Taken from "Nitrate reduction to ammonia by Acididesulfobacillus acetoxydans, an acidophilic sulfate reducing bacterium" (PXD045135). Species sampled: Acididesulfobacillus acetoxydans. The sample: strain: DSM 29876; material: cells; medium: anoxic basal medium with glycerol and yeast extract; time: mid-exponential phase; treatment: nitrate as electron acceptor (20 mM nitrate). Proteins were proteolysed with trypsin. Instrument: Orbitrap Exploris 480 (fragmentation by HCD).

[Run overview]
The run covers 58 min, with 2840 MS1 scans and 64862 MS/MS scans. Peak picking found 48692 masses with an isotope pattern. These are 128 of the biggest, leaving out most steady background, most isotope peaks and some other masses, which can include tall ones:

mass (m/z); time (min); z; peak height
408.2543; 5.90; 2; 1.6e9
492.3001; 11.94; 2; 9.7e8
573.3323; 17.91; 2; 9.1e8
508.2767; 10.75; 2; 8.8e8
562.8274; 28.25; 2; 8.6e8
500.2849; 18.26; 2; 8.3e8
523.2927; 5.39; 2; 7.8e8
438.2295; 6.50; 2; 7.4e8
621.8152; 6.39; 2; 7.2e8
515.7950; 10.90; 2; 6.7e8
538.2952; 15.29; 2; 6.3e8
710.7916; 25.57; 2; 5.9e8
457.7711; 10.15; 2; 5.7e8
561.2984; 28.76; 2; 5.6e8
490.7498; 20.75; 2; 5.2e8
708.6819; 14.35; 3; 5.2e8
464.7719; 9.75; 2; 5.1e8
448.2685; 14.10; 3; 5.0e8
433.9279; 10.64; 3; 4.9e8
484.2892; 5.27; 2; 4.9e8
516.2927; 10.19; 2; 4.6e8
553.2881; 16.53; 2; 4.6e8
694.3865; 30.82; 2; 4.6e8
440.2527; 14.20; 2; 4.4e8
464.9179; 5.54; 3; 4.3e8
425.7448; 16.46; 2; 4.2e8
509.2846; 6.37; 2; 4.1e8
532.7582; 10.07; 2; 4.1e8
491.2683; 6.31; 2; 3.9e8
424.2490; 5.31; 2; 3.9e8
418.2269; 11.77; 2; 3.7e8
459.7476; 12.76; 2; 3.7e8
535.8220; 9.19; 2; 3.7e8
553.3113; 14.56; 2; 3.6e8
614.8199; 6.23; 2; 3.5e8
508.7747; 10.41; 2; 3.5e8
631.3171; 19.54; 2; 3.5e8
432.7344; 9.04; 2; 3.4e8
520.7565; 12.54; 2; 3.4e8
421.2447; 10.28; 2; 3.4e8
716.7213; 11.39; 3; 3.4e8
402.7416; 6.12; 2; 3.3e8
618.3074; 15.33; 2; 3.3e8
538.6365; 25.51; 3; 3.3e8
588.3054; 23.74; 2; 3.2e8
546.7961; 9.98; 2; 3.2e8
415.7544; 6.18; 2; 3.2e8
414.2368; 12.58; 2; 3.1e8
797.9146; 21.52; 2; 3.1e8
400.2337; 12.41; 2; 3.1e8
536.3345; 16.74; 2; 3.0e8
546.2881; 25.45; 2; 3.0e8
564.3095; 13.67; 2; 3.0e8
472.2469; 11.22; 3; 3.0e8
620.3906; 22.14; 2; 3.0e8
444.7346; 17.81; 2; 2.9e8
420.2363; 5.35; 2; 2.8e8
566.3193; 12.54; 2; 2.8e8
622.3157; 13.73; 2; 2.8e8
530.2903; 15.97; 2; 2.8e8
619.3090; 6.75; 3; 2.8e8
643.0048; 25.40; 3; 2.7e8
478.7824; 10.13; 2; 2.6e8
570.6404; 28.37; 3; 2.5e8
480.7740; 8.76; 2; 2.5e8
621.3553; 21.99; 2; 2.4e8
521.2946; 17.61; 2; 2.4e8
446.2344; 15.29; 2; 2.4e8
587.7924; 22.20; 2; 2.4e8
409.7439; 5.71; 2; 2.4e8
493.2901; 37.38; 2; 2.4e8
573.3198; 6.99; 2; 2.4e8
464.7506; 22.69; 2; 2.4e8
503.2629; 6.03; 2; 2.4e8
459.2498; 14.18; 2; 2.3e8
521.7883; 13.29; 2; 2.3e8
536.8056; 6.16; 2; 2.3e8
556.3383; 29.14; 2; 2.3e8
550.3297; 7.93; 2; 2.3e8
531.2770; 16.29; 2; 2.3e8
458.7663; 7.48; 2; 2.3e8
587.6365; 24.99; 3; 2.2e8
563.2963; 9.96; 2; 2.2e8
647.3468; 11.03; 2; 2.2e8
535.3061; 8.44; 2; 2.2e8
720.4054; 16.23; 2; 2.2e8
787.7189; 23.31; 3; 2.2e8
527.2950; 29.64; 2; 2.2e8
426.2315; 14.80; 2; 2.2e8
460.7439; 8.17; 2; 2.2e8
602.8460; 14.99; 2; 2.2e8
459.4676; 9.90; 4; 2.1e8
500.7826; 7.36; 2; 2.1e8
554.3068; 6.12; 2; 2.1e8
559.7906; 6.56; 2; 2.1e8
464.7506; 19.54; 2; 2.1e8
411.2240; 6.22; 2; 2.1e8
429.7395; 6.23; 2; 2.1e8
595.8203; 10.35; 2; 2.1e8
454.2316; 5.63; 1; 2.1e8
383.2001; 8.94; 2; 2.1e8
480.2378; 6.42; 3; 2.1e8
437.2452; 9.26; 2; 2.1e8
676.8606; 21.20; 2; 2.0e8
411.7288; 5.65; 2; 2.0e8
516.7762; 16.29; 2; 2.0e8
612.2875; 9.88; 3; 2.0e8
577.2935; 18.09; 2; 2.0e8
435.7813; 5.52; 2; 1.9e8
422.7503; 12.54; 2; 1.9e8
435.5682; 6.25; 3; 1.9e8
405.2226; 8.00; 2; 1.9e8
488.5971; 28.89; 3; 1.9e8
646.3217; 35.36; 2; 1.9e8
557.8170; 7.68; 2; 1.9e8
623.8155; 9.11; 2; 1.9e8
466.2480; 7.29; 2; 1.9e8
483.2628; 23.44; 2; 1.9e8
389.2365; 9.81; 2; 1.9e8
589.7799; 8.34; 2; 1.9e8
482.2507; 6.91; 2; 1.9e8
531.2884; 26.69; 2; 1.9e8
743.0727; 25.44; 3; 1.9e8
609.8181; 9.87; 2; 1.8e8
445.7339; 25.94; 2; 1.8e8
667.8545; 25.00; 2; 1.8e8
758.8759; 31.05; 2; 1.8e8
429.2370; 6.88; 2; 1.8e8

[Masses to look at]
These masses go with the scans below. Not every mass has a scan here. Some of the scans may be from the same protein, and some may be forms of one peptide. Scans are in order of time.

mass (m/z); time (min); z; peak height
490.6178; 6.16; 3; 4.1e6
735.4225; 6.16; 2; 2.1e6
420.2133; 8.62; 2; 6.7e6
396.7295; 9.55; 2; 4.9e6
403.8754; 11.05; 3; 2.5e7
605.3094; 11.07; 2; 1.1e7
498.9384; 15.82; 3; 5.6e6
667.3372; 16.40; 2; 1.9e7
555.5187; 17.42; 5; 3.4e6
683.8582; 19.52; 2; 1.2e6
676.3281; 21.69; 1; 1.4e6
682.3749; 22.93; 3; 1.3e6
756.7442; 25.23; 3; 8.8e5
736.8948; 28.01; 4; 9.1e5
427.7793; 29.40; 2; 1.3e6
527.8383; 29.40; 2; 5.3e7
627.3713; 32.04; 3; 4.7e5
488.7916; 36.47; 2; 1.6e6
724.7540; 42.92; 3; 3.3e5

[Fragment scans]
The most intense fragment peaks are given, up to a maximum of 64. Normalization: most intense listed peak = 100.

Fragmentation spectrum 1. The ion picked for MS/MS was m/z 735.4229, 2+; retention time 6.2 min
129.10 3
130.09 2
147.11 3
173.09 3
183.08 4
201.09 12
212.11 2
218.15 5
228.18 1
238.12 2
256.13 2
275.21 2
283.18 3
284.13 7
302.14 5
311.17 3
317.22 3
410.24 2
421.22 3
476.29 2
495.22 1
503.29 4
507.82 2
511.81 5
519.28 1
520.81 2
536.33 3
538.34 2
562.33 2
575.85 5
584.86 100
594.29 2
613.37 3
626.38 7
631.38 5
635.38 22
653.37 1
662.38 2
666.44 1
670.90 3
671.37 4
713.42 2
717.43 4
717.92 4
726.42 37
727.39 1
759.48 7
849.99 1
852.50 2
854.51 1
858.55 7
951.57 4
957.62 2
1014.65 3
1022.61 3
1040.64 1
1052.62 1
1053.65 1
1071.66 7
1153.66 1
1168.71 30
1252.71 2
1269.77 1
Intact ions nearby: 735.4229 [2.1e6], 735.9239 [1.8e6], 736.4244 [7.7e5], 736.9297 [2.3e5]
Peaks accounted for: 147.11 (y1); 218.15 (y2); 317.22 (y3); 503.29 (y5); 631.38 (y6); 759.48 (y7); 858.55 (y8); 957.62 (y9); 1014.65 (y10); 507.82 (y10(2+)); 1071.66 (y11); 536.33 (y11(2+)); 1168.71 (y12); 584.86 (y12(2+)); 1269.77 (y13); 635.38 (y13(2+)); 670.90 (y14(2+)); 201.09 (b2); 302.14 (b3); 1252.71 (b13); 129.10 (y1-H2O); 130.09 (y1-NH3); 613.37 (y6-H2O); 1053.65 (y11-H2O); 575.85 (y12-H2O(2+)); 626.38 (y13-H2O(2+)); 662.38 (y14-NH3(2+)); 183.08 (b2-H2O); 284.13 (b3-H2O); 495.22 (b6-H2O); 594.29 (b7-H2O); 653.37 (b14-H2O(2+)); 173.09 (a2); 726.42 (prec-H2O(2+)); 212.11 (internal-PGG); 238.12 (internal-TPG-H2O); 256.13 (internal-TPG); 311.17 (internal-PGGV); 410.24 (internal-PGGVV); 538.34 (internal-PGGVVK)
Sequence: EATPGGVVKKGEVAK
Reliability: 99%
Close rivals: none
Protein: Large ribosomal subunit protein uL14 (rplN, A0A8S0WWB0)

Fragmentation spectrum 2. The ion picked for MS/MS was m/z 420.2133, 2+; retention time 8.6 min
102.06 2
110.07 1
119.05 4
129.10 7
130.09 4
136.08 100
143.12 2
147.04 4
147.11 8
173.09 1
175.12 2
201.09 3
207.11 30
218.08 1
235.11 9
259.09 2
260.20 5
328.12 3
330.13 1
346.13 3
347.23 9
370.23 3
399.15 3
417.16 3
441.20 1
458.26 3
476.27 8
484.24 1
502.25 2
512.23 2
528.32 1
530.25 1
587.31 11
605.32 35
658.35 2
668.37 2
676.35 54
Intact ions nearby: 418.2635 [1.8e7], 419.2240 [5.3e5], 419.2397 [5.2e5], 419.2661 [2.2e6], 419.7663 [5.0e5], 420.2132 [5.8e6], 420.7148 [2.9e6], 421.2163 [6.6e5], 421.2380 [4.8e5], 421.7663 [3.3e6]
Peaks accounted for: 147.11 (y1); 260.20 (y2); 347.23 (y3); 476.27 (y4); 605.32 (y5); 676.35 (y6); 235.11 (b2); 129.10 (y1-H2O); 130.09 (y1-NH3); 458.26 (y4-H2O); 587.31 (y5-H2O); 658.35 (y6-H2O); 207.11 (a2); 173.09 (internal-AE-CO); 201.09 (internal-AE); 259.09 (internal-EE); 328.12 (internal-EES-H2O); 330.13 (internal-AEE); 346.13 (internal-EES); 417.16 (internal-AEES); 102.06 (immonium E); 136.08 (immonium Y)
Sequence: YAEESLK
Reliability: 99%
Close rivals: none
Protein: Molybdate-binding periplasmic protein (DEACI_0084, A0A8S0WDQ9)

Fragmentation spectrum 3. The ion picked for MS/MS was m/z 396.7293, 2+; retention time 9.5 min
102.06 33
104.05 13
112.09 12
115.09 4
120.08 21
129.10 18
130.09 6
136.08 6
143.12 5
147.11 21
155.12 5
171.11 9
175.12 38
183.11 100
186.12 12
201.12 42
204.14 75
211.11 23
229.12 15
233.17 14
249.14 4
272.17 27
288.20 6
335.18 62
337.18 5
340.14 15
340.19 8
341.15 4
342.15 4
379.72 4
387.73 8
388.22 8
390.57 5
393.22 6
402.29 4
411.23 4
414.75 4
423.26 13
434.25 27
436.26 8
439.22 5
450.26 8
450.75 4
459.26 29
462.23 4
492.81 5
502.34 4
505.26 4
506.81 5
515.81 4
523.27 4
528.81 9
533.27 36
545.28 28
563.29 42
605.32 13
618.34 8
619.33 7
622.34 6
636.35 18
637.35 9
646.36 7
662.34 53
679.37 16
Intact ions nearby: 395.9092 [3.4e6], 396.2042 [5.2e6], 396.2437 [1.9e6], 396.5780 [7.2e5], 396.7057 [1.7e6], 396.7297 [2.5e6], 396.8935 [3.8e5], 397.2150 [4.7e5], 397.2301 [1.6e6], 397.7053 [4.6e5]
Peaks accounted for: 175.12 (y1); 622.34 (y5); 679.37 (y6); 340.19 (y6(2+)); 171.11 (b2); 618.34 (b6); 605.32 (y5-NH3); 662.34 (y6-NH3); 143.12 (a2); 387.73 (prec-H2O(2+)); 388.22 (prec-NH3(2+)); 112.09 (immonium R-NH3); 120.08 (immonium F)
Sequence: LGGSFRR
Reliability: 90%
Close rivals: none
Protein: Large ribosomal subunit protein uL14 (rplN, A0A8S0WWB0)

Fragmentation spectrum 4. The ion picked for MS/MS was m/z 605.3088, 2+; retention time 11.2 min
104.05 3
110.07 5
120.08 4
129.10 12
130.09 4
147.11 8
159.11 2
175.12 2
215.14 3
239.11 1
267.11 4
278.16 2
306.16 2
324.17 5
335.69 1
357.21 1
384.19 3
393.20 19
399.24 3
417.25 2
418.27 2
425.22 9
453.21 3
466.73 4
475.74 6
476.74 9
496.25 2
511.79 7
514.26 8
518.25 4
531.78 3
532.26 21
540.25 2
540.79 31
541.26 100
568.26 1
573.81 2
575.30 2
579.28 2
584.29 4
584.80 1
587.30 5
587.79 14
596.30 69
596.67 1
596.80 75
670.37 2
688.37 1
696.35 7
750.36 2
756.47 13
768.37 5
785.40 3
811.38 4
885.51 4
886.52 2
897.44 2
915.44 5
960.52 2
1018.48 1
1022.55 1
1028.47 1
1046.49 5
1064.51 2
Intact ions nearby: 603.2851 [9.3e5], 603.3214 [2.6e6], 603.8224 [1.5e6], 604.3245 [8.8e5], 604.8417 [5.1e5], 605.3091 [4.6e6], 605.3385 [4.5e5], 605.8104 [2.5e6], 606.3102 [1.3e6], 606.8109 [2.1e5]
Peaks accounted for: 147.11 (y1); 278.16 (y2); 425.22 (y3); 540.25 (y4); 696.35 (y5); 811.38 (y6); 540.79 (y8(2+)); 399.24 (b3); 514.26 (b4); 670.37 (b5); 335.69 (b5(2+)); 785.40 (b6); 393.20 (b6(2+)); 466.73 (b7(2+)); 532.26 (b8(2+)); 129.10 (y1-H2O); 130.09 (y1-NH3); 531.78 (y8-H2O(2+)); 496.25 (b4-H2O); 768.37 (b6-NH3); 384.19 (b6-H2O(2+)); 915.44 (b7-NH3); 1046.49 (b8-NH3); 215.14 (a2); 596.30 (prec-H2O(2+)); 596.80 (prec-NH3(2+)); 104.05 (immonium M); 120.08 (immonium F)
Sequence: ELRDRDFMK
Reliability: 99%
Close rivals: none
Protein: Large ribosomal subunit protein uL14 (rplN, A0A8S0WWB0)
Another precursor seems to contribute: SVHEPLQTGLK (2+, m/z 604.84): 324.17 (b3); 418.27 (y4); 453.21 (b4); 756.47 (y7); 885.51 (y8)

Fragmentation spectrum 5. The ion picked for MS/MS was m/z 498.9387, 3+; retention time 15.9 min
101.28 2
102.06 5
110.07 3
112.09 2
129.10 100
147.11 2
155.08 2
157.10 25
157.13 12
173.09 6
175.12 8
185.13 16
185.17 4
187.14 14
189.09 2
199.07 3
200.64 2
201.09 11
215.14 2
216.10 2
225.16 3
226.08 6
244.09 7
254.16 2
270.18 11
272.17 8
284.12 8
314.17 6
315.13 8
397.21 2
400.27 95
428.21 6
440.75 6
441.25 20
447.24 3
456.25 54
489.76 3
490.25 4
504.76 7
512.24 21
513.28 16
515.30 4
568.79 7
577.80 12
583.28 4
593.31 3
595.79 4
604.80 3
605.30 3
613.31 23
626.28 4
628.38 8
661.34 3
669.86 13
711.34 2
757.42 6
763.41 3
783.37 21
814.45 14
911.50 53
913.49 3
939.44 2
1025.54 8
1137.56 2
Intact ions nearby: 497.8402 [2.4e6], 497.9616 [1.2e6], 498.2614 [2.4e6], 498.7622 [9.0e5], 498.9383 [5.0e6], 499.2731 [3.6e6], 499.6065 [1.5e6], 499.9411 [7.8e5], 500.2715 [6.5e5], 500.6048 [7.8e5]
Peaks accounted for: 147.11 (y1); 400.27 (y3); 200.64 (y3(2+)); 515.30 (y4); 628.38 (y5); 757.42 (y6); 814.45 (y7); 911.50 (y8); 456.25 (y8(2+)); 1025.54 (y9); 513.28 (y9(2+)); 577.80 (y10(2+)); 613.31 (y11(2+)); 669.86 (y12(2+)); 157.10 (b2); 270.18 (b3); 447.24 (y8-H2O(2+)); 504.76 (y9-NH3(2+)); 1137.56 (y10-NH3); 568.79 (y10-H2O(2+)); 604.80 (y11-NH3(2+)); 661.34 (y12-NH3(2+)); 129.10 (a2); 155.08 (internal-PG); 157.13 (internal-LA-CO); 173.09 (internal-AE-CO); 185.13 (internal-LA); 201.09 (internal-AE); 216.10 (internal-EN-CO); 226.08 (internal-EN-H2O); 244.09 (internal-EN); 254.16 (internal-PR); 284.12 (internal-PGE); 314.17 (internal-LAE); 315.13 (internal-AEN); 397.21 (internal-PGEI); 428.21 (internal-LAEN); 512.24 (internal-PGEID); 102.06 (immonium E); 112.09 (immonium R-NH3); 605.30 (y11-NH3(2+) M+1)
Sequence: GVLAENPGEIDPRK
Reliability: 99%
Close rivals: none
Protein: D-tagatose-1,6-bisphosphate aldolase subunit GatY (DEACI_0378, A0A8S0WVP0)

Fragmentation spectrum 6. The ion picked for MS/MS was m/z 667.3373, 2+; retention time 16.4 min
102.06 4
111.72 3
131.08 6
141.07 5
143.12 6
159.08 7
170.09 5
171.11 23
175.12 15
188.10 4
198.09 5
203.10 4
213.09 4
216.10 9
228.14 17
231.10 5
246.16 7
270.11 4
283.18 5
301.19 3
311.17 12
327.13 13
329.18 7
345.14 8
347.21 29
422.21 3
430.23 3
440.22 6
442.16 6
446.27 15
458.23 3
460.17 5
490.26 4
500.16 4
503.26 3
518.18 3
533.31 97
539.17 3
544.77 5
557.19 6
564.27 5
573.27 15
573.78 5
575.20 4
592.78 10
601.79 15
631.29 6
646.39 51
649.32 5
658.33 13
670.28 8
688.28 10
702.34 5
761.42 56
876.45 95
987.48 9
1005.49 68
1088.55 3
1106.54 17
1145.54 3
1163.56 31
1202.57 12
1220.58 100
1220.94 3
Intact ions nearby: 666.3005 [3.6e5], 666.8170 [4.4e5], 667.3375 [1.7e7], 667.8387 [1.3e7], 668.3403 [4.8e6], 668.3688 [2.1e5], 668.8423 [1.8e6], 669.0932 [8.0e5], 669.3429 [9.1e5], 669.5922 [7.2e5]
Peaks accounted for: 175.12 (y1); 246.16 (y2); 347.21 (y3); 446.27 (y4); 533.31 (y5); 646.39 (y6); 761.42 (y7); 876.45 (y8); 1005.49 (y9); 1106.54 (y10); 1163.56 (y11); 1220.58 (y12); 171.11 (b2); 228.14 (b3); 329.18 (b4); 458.23 (b5); 688.28 (b7); 544.77 (y10-H2O(2+)); 1145.54 (y11-H2O); 1202.57 (y12-H2O); 601.79 (y12-H2O(2+)); 311.17 (b4-H2O); 440.22 (b5-H2O); 670.28 (b7-H2O); 143.12 (a2); 301.19 (a4); 430.23 (a5); 658.33 (prec-H2O(2+)); 131.08 (internal-GT-CO); 141.07 (internal-GT-H2O); 159.08 (internal-GT); 198.09 (internal-GGT-H2O); 203.10 (internal-TE-CO); 213.09 (internal-TE-H2O); 216.10 (internal-GGT); 231.10 (internal-TE); 345.14 (internal-GGTE); 102.06 (immonium E)
Sequence: IGGTEDDISVTAR
Reliability: 99%
Close rivals: none
Protein: D-tagatose-1,6-bisphosphate aldolase subunit GatY (DEACI_0378, A0A8S0WVP0)

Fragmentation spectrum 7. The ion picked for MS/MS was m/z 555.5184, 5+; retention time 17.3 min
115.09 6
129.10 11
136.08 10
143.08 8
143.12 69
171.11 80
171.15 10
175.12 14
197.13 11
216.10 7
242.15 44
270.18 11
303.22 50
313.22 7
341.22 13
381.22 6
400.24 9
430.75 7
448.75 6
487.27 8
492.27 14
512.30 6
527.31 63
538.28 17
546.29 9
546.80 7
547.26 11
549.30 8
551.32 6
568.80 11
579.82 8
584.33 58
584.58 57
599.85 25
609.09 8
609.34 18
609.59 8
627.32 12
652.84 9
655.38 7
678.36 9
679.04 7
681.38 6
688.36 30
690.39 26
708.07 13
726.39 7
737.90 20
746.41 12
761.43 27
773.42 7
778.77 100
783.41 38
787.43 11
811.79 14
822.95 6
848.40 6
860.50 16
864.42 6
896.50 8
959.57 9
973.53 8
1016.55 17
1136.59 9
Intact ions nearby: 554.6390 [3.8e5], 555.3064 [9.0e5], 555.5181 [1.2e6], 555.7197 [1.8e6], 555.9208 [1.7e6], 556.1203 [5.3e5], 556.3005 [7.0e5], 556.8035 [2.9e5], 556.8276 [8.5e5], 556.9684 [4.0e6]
Peaks accounted for: 175.12 (y1); 303.22 (y2); 690.39 (y6); 761.43 (y7); 381.22 (y7(2+)); 860.50 (y8); 430.75 (y8(2+)); 959.57 (y9); 599.85 (y12(2+)); 400.24 (y12(3+)); 681.38 (y13(2+)); 655.38 (y18(3+)); 708.07 (y20(3+)); 746.41 (y21(3+)); 778.77 (y22(3+)); 811.79 (y23(3+)); 171.11 (b2); 242.15 (b3); 341.22 (b4); 143.12 (a2); 313.22 (a4); 115.09 (internal-AA-CO); 143.08 (internal-AA); 197.13 (internal-VP); 216.10 (internal-AGS); 270.18 (internal-AVV); 136.08 (immonium Y)
Sequence: VAAVVPDSAHRPIVYPAAVVAGSKDKR
Reliability: 99%
Close rivals: none
Protein: Molybdate-binding periplasmic protein (DEACI_0084, A0A8S0WDQ9)

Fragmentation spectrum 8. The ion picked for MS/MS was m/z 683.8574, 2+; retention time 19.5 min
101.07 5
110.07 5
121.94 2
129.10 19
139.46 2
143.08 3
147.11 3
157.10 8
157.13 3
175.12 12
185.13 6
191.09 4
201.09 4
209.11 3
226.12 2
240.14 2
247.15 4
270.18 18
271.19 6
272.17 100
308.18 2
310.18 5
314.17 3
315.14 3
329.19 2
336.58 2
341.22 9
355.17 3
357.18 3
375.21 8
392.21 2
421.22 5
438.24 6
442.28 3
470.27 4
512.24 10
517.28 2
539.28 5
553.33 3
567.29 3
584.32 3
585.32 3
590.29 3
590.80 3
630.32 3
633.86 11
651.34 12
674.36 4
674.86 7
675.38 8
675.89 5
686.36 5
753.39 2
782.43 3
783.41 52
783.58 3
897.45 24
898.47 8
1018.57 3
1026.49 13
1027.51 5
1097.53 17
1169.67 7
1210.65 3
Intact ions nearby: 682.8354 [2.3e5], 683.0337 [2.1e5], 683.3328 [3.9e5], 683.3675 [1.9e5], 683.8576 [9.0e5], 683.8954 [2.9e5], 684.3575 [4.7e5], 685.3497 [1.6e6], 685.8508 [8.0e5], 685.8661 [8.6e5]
Relative to scan 5, this peptide measures about 128.09 Da lighter. Shared peaks include that scan's b2 and b3. Shifted by that mass: that scan's y3 to 272.17 (y2 here), y7 to 686.36 (y6 here), y8 to 783.41 (y7 here), y9 to 897.45 (y8 here).
Peaks accounted for: 175.12 (y1); 272.17 (y2); 686.36 (y6); 783.41 (y7); 897.45 (y8); 1026.49 (y9); 1097.53 (y10); 157.10 (b2); 270.18 (b3); 341.22 (b4); 567.29 (b6-NH3); 129.10 (a2); 674.86 (prec-H2O(2+)); 157.13 (internal-LA-CO); 185.13 (internal-LA); 201.09 (internal-AE); 314.17 (internal-LAE); 512.24 (internal-PGEID)
Sequence: GVLAENPGEIDPR
Reliability: 99%
Close rivals: none
Protein: D-tagatose-1,6-bisphosphate aldolase subunit GatY (DEACI_0378, A0A8S0WVP0)

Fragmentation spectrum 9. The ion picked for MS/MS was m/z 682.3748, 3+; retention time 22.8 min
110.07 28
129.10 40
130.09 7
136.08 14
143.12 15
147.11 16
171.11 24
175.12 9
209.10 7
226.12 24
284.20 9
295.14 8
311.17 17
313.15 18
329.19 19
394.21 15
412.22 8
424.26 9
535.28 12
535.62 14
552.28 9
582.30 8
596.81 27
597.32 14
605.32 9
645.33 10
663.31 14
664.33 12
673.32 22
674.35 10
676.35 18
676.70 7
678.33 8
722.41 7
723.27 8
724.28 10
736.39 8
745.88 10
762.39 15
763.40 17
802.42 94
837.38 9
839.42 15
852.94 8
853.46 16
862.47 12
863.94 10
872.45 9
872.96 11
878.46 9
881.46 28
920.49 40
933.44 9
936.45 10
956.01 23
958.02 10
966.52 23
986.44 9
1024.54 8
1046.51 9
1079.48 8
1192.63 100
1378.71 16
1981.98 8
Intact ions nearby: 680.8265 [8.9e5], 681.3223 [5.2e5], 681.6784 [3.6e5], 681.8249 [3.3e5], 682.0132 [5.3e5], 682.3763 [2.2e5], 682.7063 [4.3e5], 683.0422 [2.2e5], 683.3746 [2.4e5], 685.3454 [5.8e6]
Relative to scan 2, the neutral mass is about 1205.69 Da heavier. Recurring here: scan 2's y1, y5 and y6.
Peaks accounted for: 147.11 (y1); 605.32 (y5); 676.35 (y6); 839.42 (y7); 1024.54 (y9); 1192.63 (y11); 596.81 (y11(2+)); 1378.71 (y13); 802.42 (y15(2+)); 852.94 (y16(2+)); 881.46 (y17(2+)); 966.52 (y19(2+)); 171.11 (b2); 284.20 (b3); 129.10 (y1-H2O); 130.09 (y1-NH3); 872.45 (y17-H2O(2+)); 872.96 (y17-NH3(2+)); 958.02 (y19-NH3(2+)); 424.26 (b5-H2O); 736.39 (b8-H2O); 143.12 (a2); 676.70 (prec-NH3(3+)); 226.12 (internal-PQ); 295.14 (internal-PQS-H2O); 313.15 (internal-PQS); 329.19 (internal-GIGT); 412.22 (internal-PQSV); 136.08 (immonium Y)
Sequence: IGIGTPQSVPAGKYAEESLK
Reliability: 99%
Close rivals: none
Protein: Molybdate-binding periplasmic protein (DEACI_0084, A0A8S0WDQ9)

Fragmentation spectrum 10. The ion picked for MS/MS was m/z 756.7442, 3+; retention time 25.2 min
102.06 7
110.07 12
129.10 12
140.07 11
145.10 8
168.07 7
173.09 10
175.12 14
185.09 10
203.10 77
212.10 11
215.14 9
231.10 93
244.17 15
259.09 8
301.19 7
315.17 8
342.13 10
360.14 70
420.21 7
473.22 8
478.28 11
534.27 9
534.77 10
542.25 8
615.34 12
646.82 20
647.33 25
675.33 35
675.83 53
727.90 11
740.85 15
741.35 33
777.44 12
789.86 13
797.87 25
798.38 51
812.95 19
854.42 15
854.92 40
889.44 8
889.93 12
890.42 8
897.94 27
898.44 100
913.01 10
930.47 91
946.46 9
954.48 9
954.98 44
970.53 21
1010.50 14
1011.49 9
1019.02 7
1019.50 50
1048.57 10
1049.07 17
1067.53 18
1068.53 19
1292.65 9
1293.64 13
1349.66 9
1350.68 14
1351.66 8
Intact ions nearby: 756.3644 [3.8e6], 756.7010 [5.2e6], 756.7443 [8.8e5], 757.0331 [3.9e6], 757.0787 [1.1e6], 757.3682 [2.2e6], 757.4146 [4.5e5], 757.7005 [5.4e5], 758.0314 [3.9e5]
Peaks accounted for: 244.17 (y2); 727.90 (y14(2+)); 777.44 (y15(2+)); 812.95 (y16(2+)); 913.01 (y18(2+)); 970.53 (y19(2+)); 1048.57 (y21(2+)); 173.09 (b2); 129.10 (y1-H2O); 212.10 (b3-H2O); 145.10 (a2); 110.07 (immonium H); 1049.07 (y21(2+) M+1)
Sequence: ATGVDSLAVAIGTAHGRYQGVPK
Reliability: 90%
Close rivals: none
Protein: D-tagatose-1,6-bisphosphate aldolase subunit GatY (DEACI_0378, A0A8S0WVP0)
Another precursor seems to contribute: TEELSLNMGPQHPSMHGVFR (3+, m/z 756.36): 175.12 (y1); 231.10 (b2); 360.14 (b3); 473.22 (b4); 478.28 (y4); 615.34 (y5); 930.47 (y8); 1067.53 (y9); 1292.65 (y11); 1349.66 (y12)

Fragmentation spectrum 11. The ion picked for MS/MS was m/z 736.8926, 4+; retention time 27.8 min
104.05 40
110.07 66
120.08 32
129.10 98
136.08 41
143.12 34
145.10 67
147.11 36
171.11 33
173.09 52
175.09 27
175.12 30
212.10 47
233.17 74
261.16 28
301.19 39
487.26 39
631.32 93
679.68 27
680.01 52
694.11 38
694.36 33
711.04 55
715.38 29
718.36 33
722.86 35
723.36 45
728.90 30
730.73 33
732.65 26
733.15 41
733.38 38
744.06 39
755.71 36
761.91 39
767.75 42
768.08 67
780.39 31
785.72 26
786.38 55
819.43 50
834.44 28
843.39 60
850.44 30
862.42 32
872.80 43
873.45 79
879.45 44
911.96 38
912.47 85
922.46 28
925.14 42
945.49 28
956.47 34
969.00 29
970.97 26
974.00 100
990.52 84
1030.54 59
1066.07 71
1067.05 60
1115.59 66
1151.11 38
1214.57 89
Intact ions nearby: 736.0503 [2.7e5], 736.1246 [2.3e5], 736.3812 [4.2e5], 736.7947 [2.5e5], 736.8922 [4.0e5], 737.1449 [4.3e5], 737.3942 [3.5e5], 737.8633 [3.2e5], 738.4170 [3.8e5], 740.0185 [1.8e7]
Against scan 10, the neutral mass is about 676.33 Da heavier. The peaks in common include scan 10's b2. Shifted by that mass, divided by the ion's charge: that scan's y14(2+) to 1066.07 (y19(2+) here), y15(2+) to 1115.59 (y20(2+) here), y16(2+) to 1151.11 (y21(2+) here).
Peaks accounted for: 175.12 (y1); 945.49 (y16(2+)); 974.00 (y17(2+)); 1030.54 (y18(2+)); 1066.07 (y19(2+)); 711.04 (y19(3+)); 1115.59 (y20(2+)); 744.06 (y20(3+)); 1151.11 (y21(2+)); 767.75 (y21(3+)); 834.44 (y23(3+)); 872.80 (y24(3+)); 173.09 (b2); 850.44 (y14-H2O(2+)); 212.10 (b3-H2O); 145.10 (a2); 110.07 (immonium H); 136.08 (immonium Y); 768.08 (y21(3+) M+1)
Sequence: ATGVDSLAVAIGTAHGRYQGVPKLDYER
Reliability: 90%
Close rivals: none
Protein: D-tagatose-1,6-bisphosphate aldolase subunit GatY (DEACI_0378, A0A8S0WVP0)

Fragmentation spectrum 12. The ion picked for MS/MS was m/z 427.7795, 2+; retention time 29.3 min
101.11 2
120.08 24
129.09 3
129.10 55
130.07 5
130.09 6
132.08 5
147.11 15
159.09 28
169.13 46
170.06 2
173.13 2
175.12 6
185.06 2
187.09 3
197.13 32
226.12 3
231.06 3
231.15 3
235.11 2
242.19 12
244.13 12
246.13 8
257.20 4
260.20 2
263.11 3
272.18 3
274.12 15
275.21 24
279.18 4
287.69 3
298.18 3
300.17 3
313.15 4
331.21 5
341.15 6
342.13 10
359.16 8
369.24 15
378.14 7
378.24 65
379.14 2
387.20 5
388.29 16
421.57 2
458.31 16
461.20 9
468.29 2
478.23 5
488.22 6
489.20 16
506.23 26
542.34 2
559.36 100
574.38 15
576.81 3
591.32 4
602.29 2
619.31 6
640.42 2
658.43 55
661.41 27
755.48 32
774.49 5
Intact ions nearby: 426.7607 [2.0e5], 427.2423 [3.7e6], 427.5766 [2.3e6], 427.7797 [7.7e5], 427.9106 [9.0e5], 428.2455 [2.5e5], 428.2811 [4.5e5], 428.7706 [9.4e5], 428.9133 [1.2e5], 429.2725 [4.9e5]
Peaks accounted for: 175.12 (y1); 458.31 (y4); 559.36 (y5); 658.43 (y6); 755.48 (y7); 378.24 (y7(2+)); 197.13 (b2); 542.34 (y5-NH3); 640.42 (y6-H2O); 369.24 (y7-H2O(2+)); 169.13 (a2); 298.18 (internal-PVT)
Sequence: VPVTGLLR
Reliability: 99%
Close rivals: none
Protein: D-tagatose-1,6-bisphosphate aldolase subunit GatY (DEACI_0378, A0A8S0WVP0)

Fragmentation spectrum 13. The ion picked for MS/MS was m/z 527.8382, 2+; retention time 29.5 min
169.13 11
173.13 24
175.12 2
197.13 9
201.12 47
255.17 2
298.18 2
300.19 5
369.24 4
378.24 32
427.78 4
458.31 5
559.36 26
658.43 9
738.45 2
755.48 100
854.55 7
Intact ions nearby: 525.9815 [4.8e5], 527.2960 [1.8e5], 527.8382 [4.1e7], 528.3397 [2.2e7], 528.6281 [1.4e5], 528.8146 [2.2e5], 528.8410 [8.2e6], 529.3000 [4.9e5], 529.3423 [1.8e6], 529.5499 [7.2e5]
Against scan 12, the neutral mass is about 200.12 Da heavier. The two peak together, so the shorter may have broken off the longer in the ion source. Shared peaks include that scan's y1, y4, y5, y6, y7 and y7(2+).
Peaks accounted for: 175.12 (y1); 458.31 (y4); 559.36 (y5); 658.43 (y6); 755.48 (y7); 378.24 (y7(2+)); 854.55 (y8); 427.78 (y8(2+)); 201.12 (b2); 300.19 (b3); 738.45 (y7-NH3); 369.24 (y7-H2O(2+)); 173.13 (a2); 169.13 (internal-VP-CO); 197.13 (internal-VP); 298.18 (internal-PVT)
Sequence: SLVPVTGLLR
Reliability: 99%
Close rivals: none
Protein: D-tagatose-1,6-bisphosphate aldolase subunit GatY (DEACI_0378, A0A8S0WVP0)

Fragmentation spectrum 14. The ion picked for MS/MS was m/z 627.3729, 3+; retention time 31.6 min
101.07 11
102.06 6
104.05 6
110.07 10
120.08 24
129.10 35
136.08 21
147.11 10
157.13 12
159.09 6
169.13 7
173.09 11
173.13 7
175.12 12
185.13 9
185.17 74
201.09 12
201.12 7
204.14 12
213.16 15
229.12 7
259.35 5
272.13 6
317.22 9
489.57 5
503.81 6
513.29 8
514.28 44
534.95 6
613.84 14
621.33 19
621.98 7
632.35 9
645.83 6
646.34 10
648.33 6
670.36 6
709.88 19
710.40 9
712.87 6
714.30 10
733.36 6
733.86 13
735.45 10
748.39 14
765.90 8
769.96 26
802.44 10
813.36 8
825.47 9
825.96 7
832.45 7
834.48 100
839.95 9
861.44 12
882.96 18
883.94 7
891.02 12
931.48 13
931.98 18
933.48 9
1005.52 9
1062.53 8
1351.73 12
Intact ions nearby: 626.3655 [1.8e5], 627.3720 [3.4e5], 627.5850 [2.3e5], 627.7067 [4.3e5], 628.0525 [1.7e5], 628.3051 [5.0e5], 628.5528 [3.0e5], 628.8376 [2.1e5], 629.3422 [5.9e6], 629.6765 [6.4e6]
Peaks accounted for: 147.11 (y1); 204.14 (y2); 317.22 (y3); 646.34 (y6); 832.45 (y8); 769.96 (y15(2+)); 834.48 (y16(2+)); 891.02 (y17(2+)); 213.16 (b2); 129.10 (y1-H2O); 825.47 (y16-H2O(2+)); 825.96 (y16-NH3(2+)); 185.17 (a2); 102.06 (immonium E)
Sequence: VIEAVRPLGLSVEAELGK
Reliability: 90%
Close rivals: none
Protein: D-tagatose-1,6-bisphosphate aldolase subunit GatY (DEACI_0378, A0A8S0WVP0)

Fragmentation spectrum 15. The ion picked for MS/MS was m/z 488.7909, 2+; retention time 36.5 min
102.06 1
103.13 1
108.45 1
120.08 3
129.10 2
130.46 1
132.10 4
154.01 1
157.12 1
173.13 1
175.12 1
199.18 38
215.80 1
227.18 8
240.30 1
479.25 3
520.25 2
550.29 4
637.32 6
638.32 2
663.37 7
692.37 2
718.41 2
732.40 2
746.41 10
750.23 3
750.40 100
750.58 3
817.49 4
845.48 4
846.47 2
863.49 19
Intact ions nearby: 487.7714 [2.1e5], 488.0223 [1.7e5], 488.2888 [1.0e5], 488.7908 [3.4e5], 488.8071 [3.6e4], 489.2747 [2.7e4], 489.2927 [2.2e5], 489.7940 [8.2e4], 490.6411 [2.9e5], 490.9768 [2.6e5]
Peaks accounted for: 132.10 (y1); 479.25 (y4); 550.29 (y5); 663.37 (y6); 750.40 (y7); 863.49 (y8); 227.18 (b2); 746.41 (b7); 845.48 (b8); 732.40 (y7-H2O); 199.18 (a2); 718.41 (a7); 817.49 (a8)
Sequence: IISLAPEVI with a sodium ion in place of a proton (+21.982 Da) (unlocalised)
Reliability: 90%
Close rivals: none
Protein: Large ribosomal subunit protein uL14 (rplN, A0A8S0WWB0)

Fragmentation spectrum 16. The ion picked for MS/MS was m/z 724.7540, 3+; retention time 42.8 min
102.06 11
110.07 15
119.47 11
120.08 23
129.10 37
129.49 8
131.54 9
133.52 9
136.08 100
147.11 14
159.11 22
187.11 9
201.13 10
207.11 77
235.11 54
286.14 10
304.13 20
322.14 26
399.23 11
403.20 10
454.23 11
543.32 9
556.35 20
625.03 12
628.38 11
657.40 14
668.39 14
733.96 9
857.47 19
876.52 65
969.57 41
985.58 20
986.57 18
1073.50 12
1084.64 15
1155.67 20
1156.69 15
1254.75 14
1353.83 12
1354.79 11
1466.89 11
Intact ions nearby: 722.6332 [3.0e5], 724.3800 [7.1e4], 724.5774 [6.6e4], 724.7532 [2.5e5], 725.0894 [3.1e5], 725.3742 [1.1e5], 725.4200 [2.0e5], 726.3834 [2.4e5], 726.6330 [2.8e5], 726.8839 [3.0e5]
Peaks accounted for: 147.11 (y1); 556.35 (y6); 657.40 (y7); 857.47 (y9); 985.58 (y10); 1084.64 (y11); 1155.67 (y12); 1254.75 (y13); 1353.83 (y14); 1466.89 (y15); 733.96 (y15(2+)); 876.52 (y18(2+)); 969.57 (y20(2+)); 235.11 (b2); 322.14 (b3); 129.10 (y1-H2O); 304.13 (b3-H2O); 403.20 (b4-H2O); 207.11 (a2); 159.11 (internal-SV-CO); 187.11 (internal-SV); 286.14 (internal-GDI); 399.23 (internal-GDII); 102.06 (immonium E); 136.08 (immonium Y)
Sequence: YASVGDIIVVAVKEATPGGVVK
Reliability: 99%
Close rivals: none
Protein: Large ribosomal subunit protein uL14 (rplN, A0A8S0WWB0)

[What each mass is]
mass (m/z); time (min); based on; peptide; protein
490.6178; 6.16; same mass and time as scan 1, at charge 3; EATPGGVVKKGEVAK; rplN
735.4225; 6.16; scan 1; EATPGGVVKKGEVAK; rplN
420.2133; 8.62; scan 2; YAEESLK; Molybdate-binding periplasmic protein (A0A8S0WDQ9)
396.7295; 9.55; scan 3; LGGSFRR; rplN
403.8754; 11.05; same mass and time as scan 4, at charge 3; ELRDRDFMK; rplN
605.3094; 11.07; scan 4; ELRDRDFMK; rplN
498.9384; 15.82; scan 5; GVLAENPGEIDPRK; D-tagatose-1,6-bisphosphate aldolase subunit GatY (A0A8S0WVP0)
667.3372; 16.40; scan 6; IGGTEDDISVTAR; D-tagatose-1,6-bisphosphate aldolase subunit GatY (A0A8S0WVP0)
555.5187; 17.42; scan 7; VAAVVPDSAHRPIVYPAAVVAGSKDKR; Molybdate-binding periplasmic protein (A0A8S0WDQ9)
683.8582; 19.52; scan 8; GVLAENPGEIDPR; D-tagatose-1,6-bisphosphate aldolase subunit GatY (A0A8S0WVP0)
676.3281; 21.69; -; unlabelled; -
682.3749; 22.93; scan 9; IGIGTPQSVPAGKYAEESLK; Molybdate-binding periplasmic protein (A0A8S0WDQ9)
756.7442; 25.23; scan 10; ATGVDSLAVAIGTAHGRYQGVPK; D-tagatose-1,6-bisphosphate aldolase subunit GatY (A0A8S0WVP0)
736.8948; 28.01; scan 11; ATGVDSLAVAIGTAHGRYQGVPKLDYER; D-tagatose-1,6-bisphosphate aldolase subunit GatY (A0A8S0WVP0)
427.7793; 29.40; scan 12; VPVTGLLR; D-tagatose-1,6-bisphosphate aldolase subunit GatY (A0A8S0WVP0)
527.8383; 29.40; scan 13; SLVPVTGLLR; D-tagatose-1,6-bisphosphate aldolase subunit GatY (A0A8S0WVP0)
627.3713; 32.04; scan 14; VIEAVRPLGLSVEAELGK; D-tagatose-1,6-bisphosphate aldolase subunit GatY (A0A8S0WVP0)
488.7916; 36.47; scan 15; IISLAPEVI, carrying a sodium ion in place of a proton (+21.982 Da) at an undetermined site; rplN
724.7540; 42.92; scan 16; YASVGDIIVVAVKEATPGGVVK; rplN

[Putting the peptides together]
- Scans 1, 3, 4, 15 and 16: 5 peptides of Large ribosomal subunit protein uL14 (rplN, A0A8S0WWB0). These scans cover residues 25-59 and 105-122 of its 122 residues.
- Scans 2, 7 and 9: 3 peptides of Molybdate-binding periplasmic protein (DEACI_0084, A0A8S0WDQ9). These scans cover residues 158-177 and 227-253 of its 280 residues.
- Scans 5, 6, 8, 10, 11, 12, 13 and 14: 8 peptides of D-tagatose-1,6-bisphosphate aldolase subunit GatY (DEACI_0378, A0A8S0WVP0). These scans cover residues 2-11, 120-150, 166-193 and 245-258 of its 291 residues.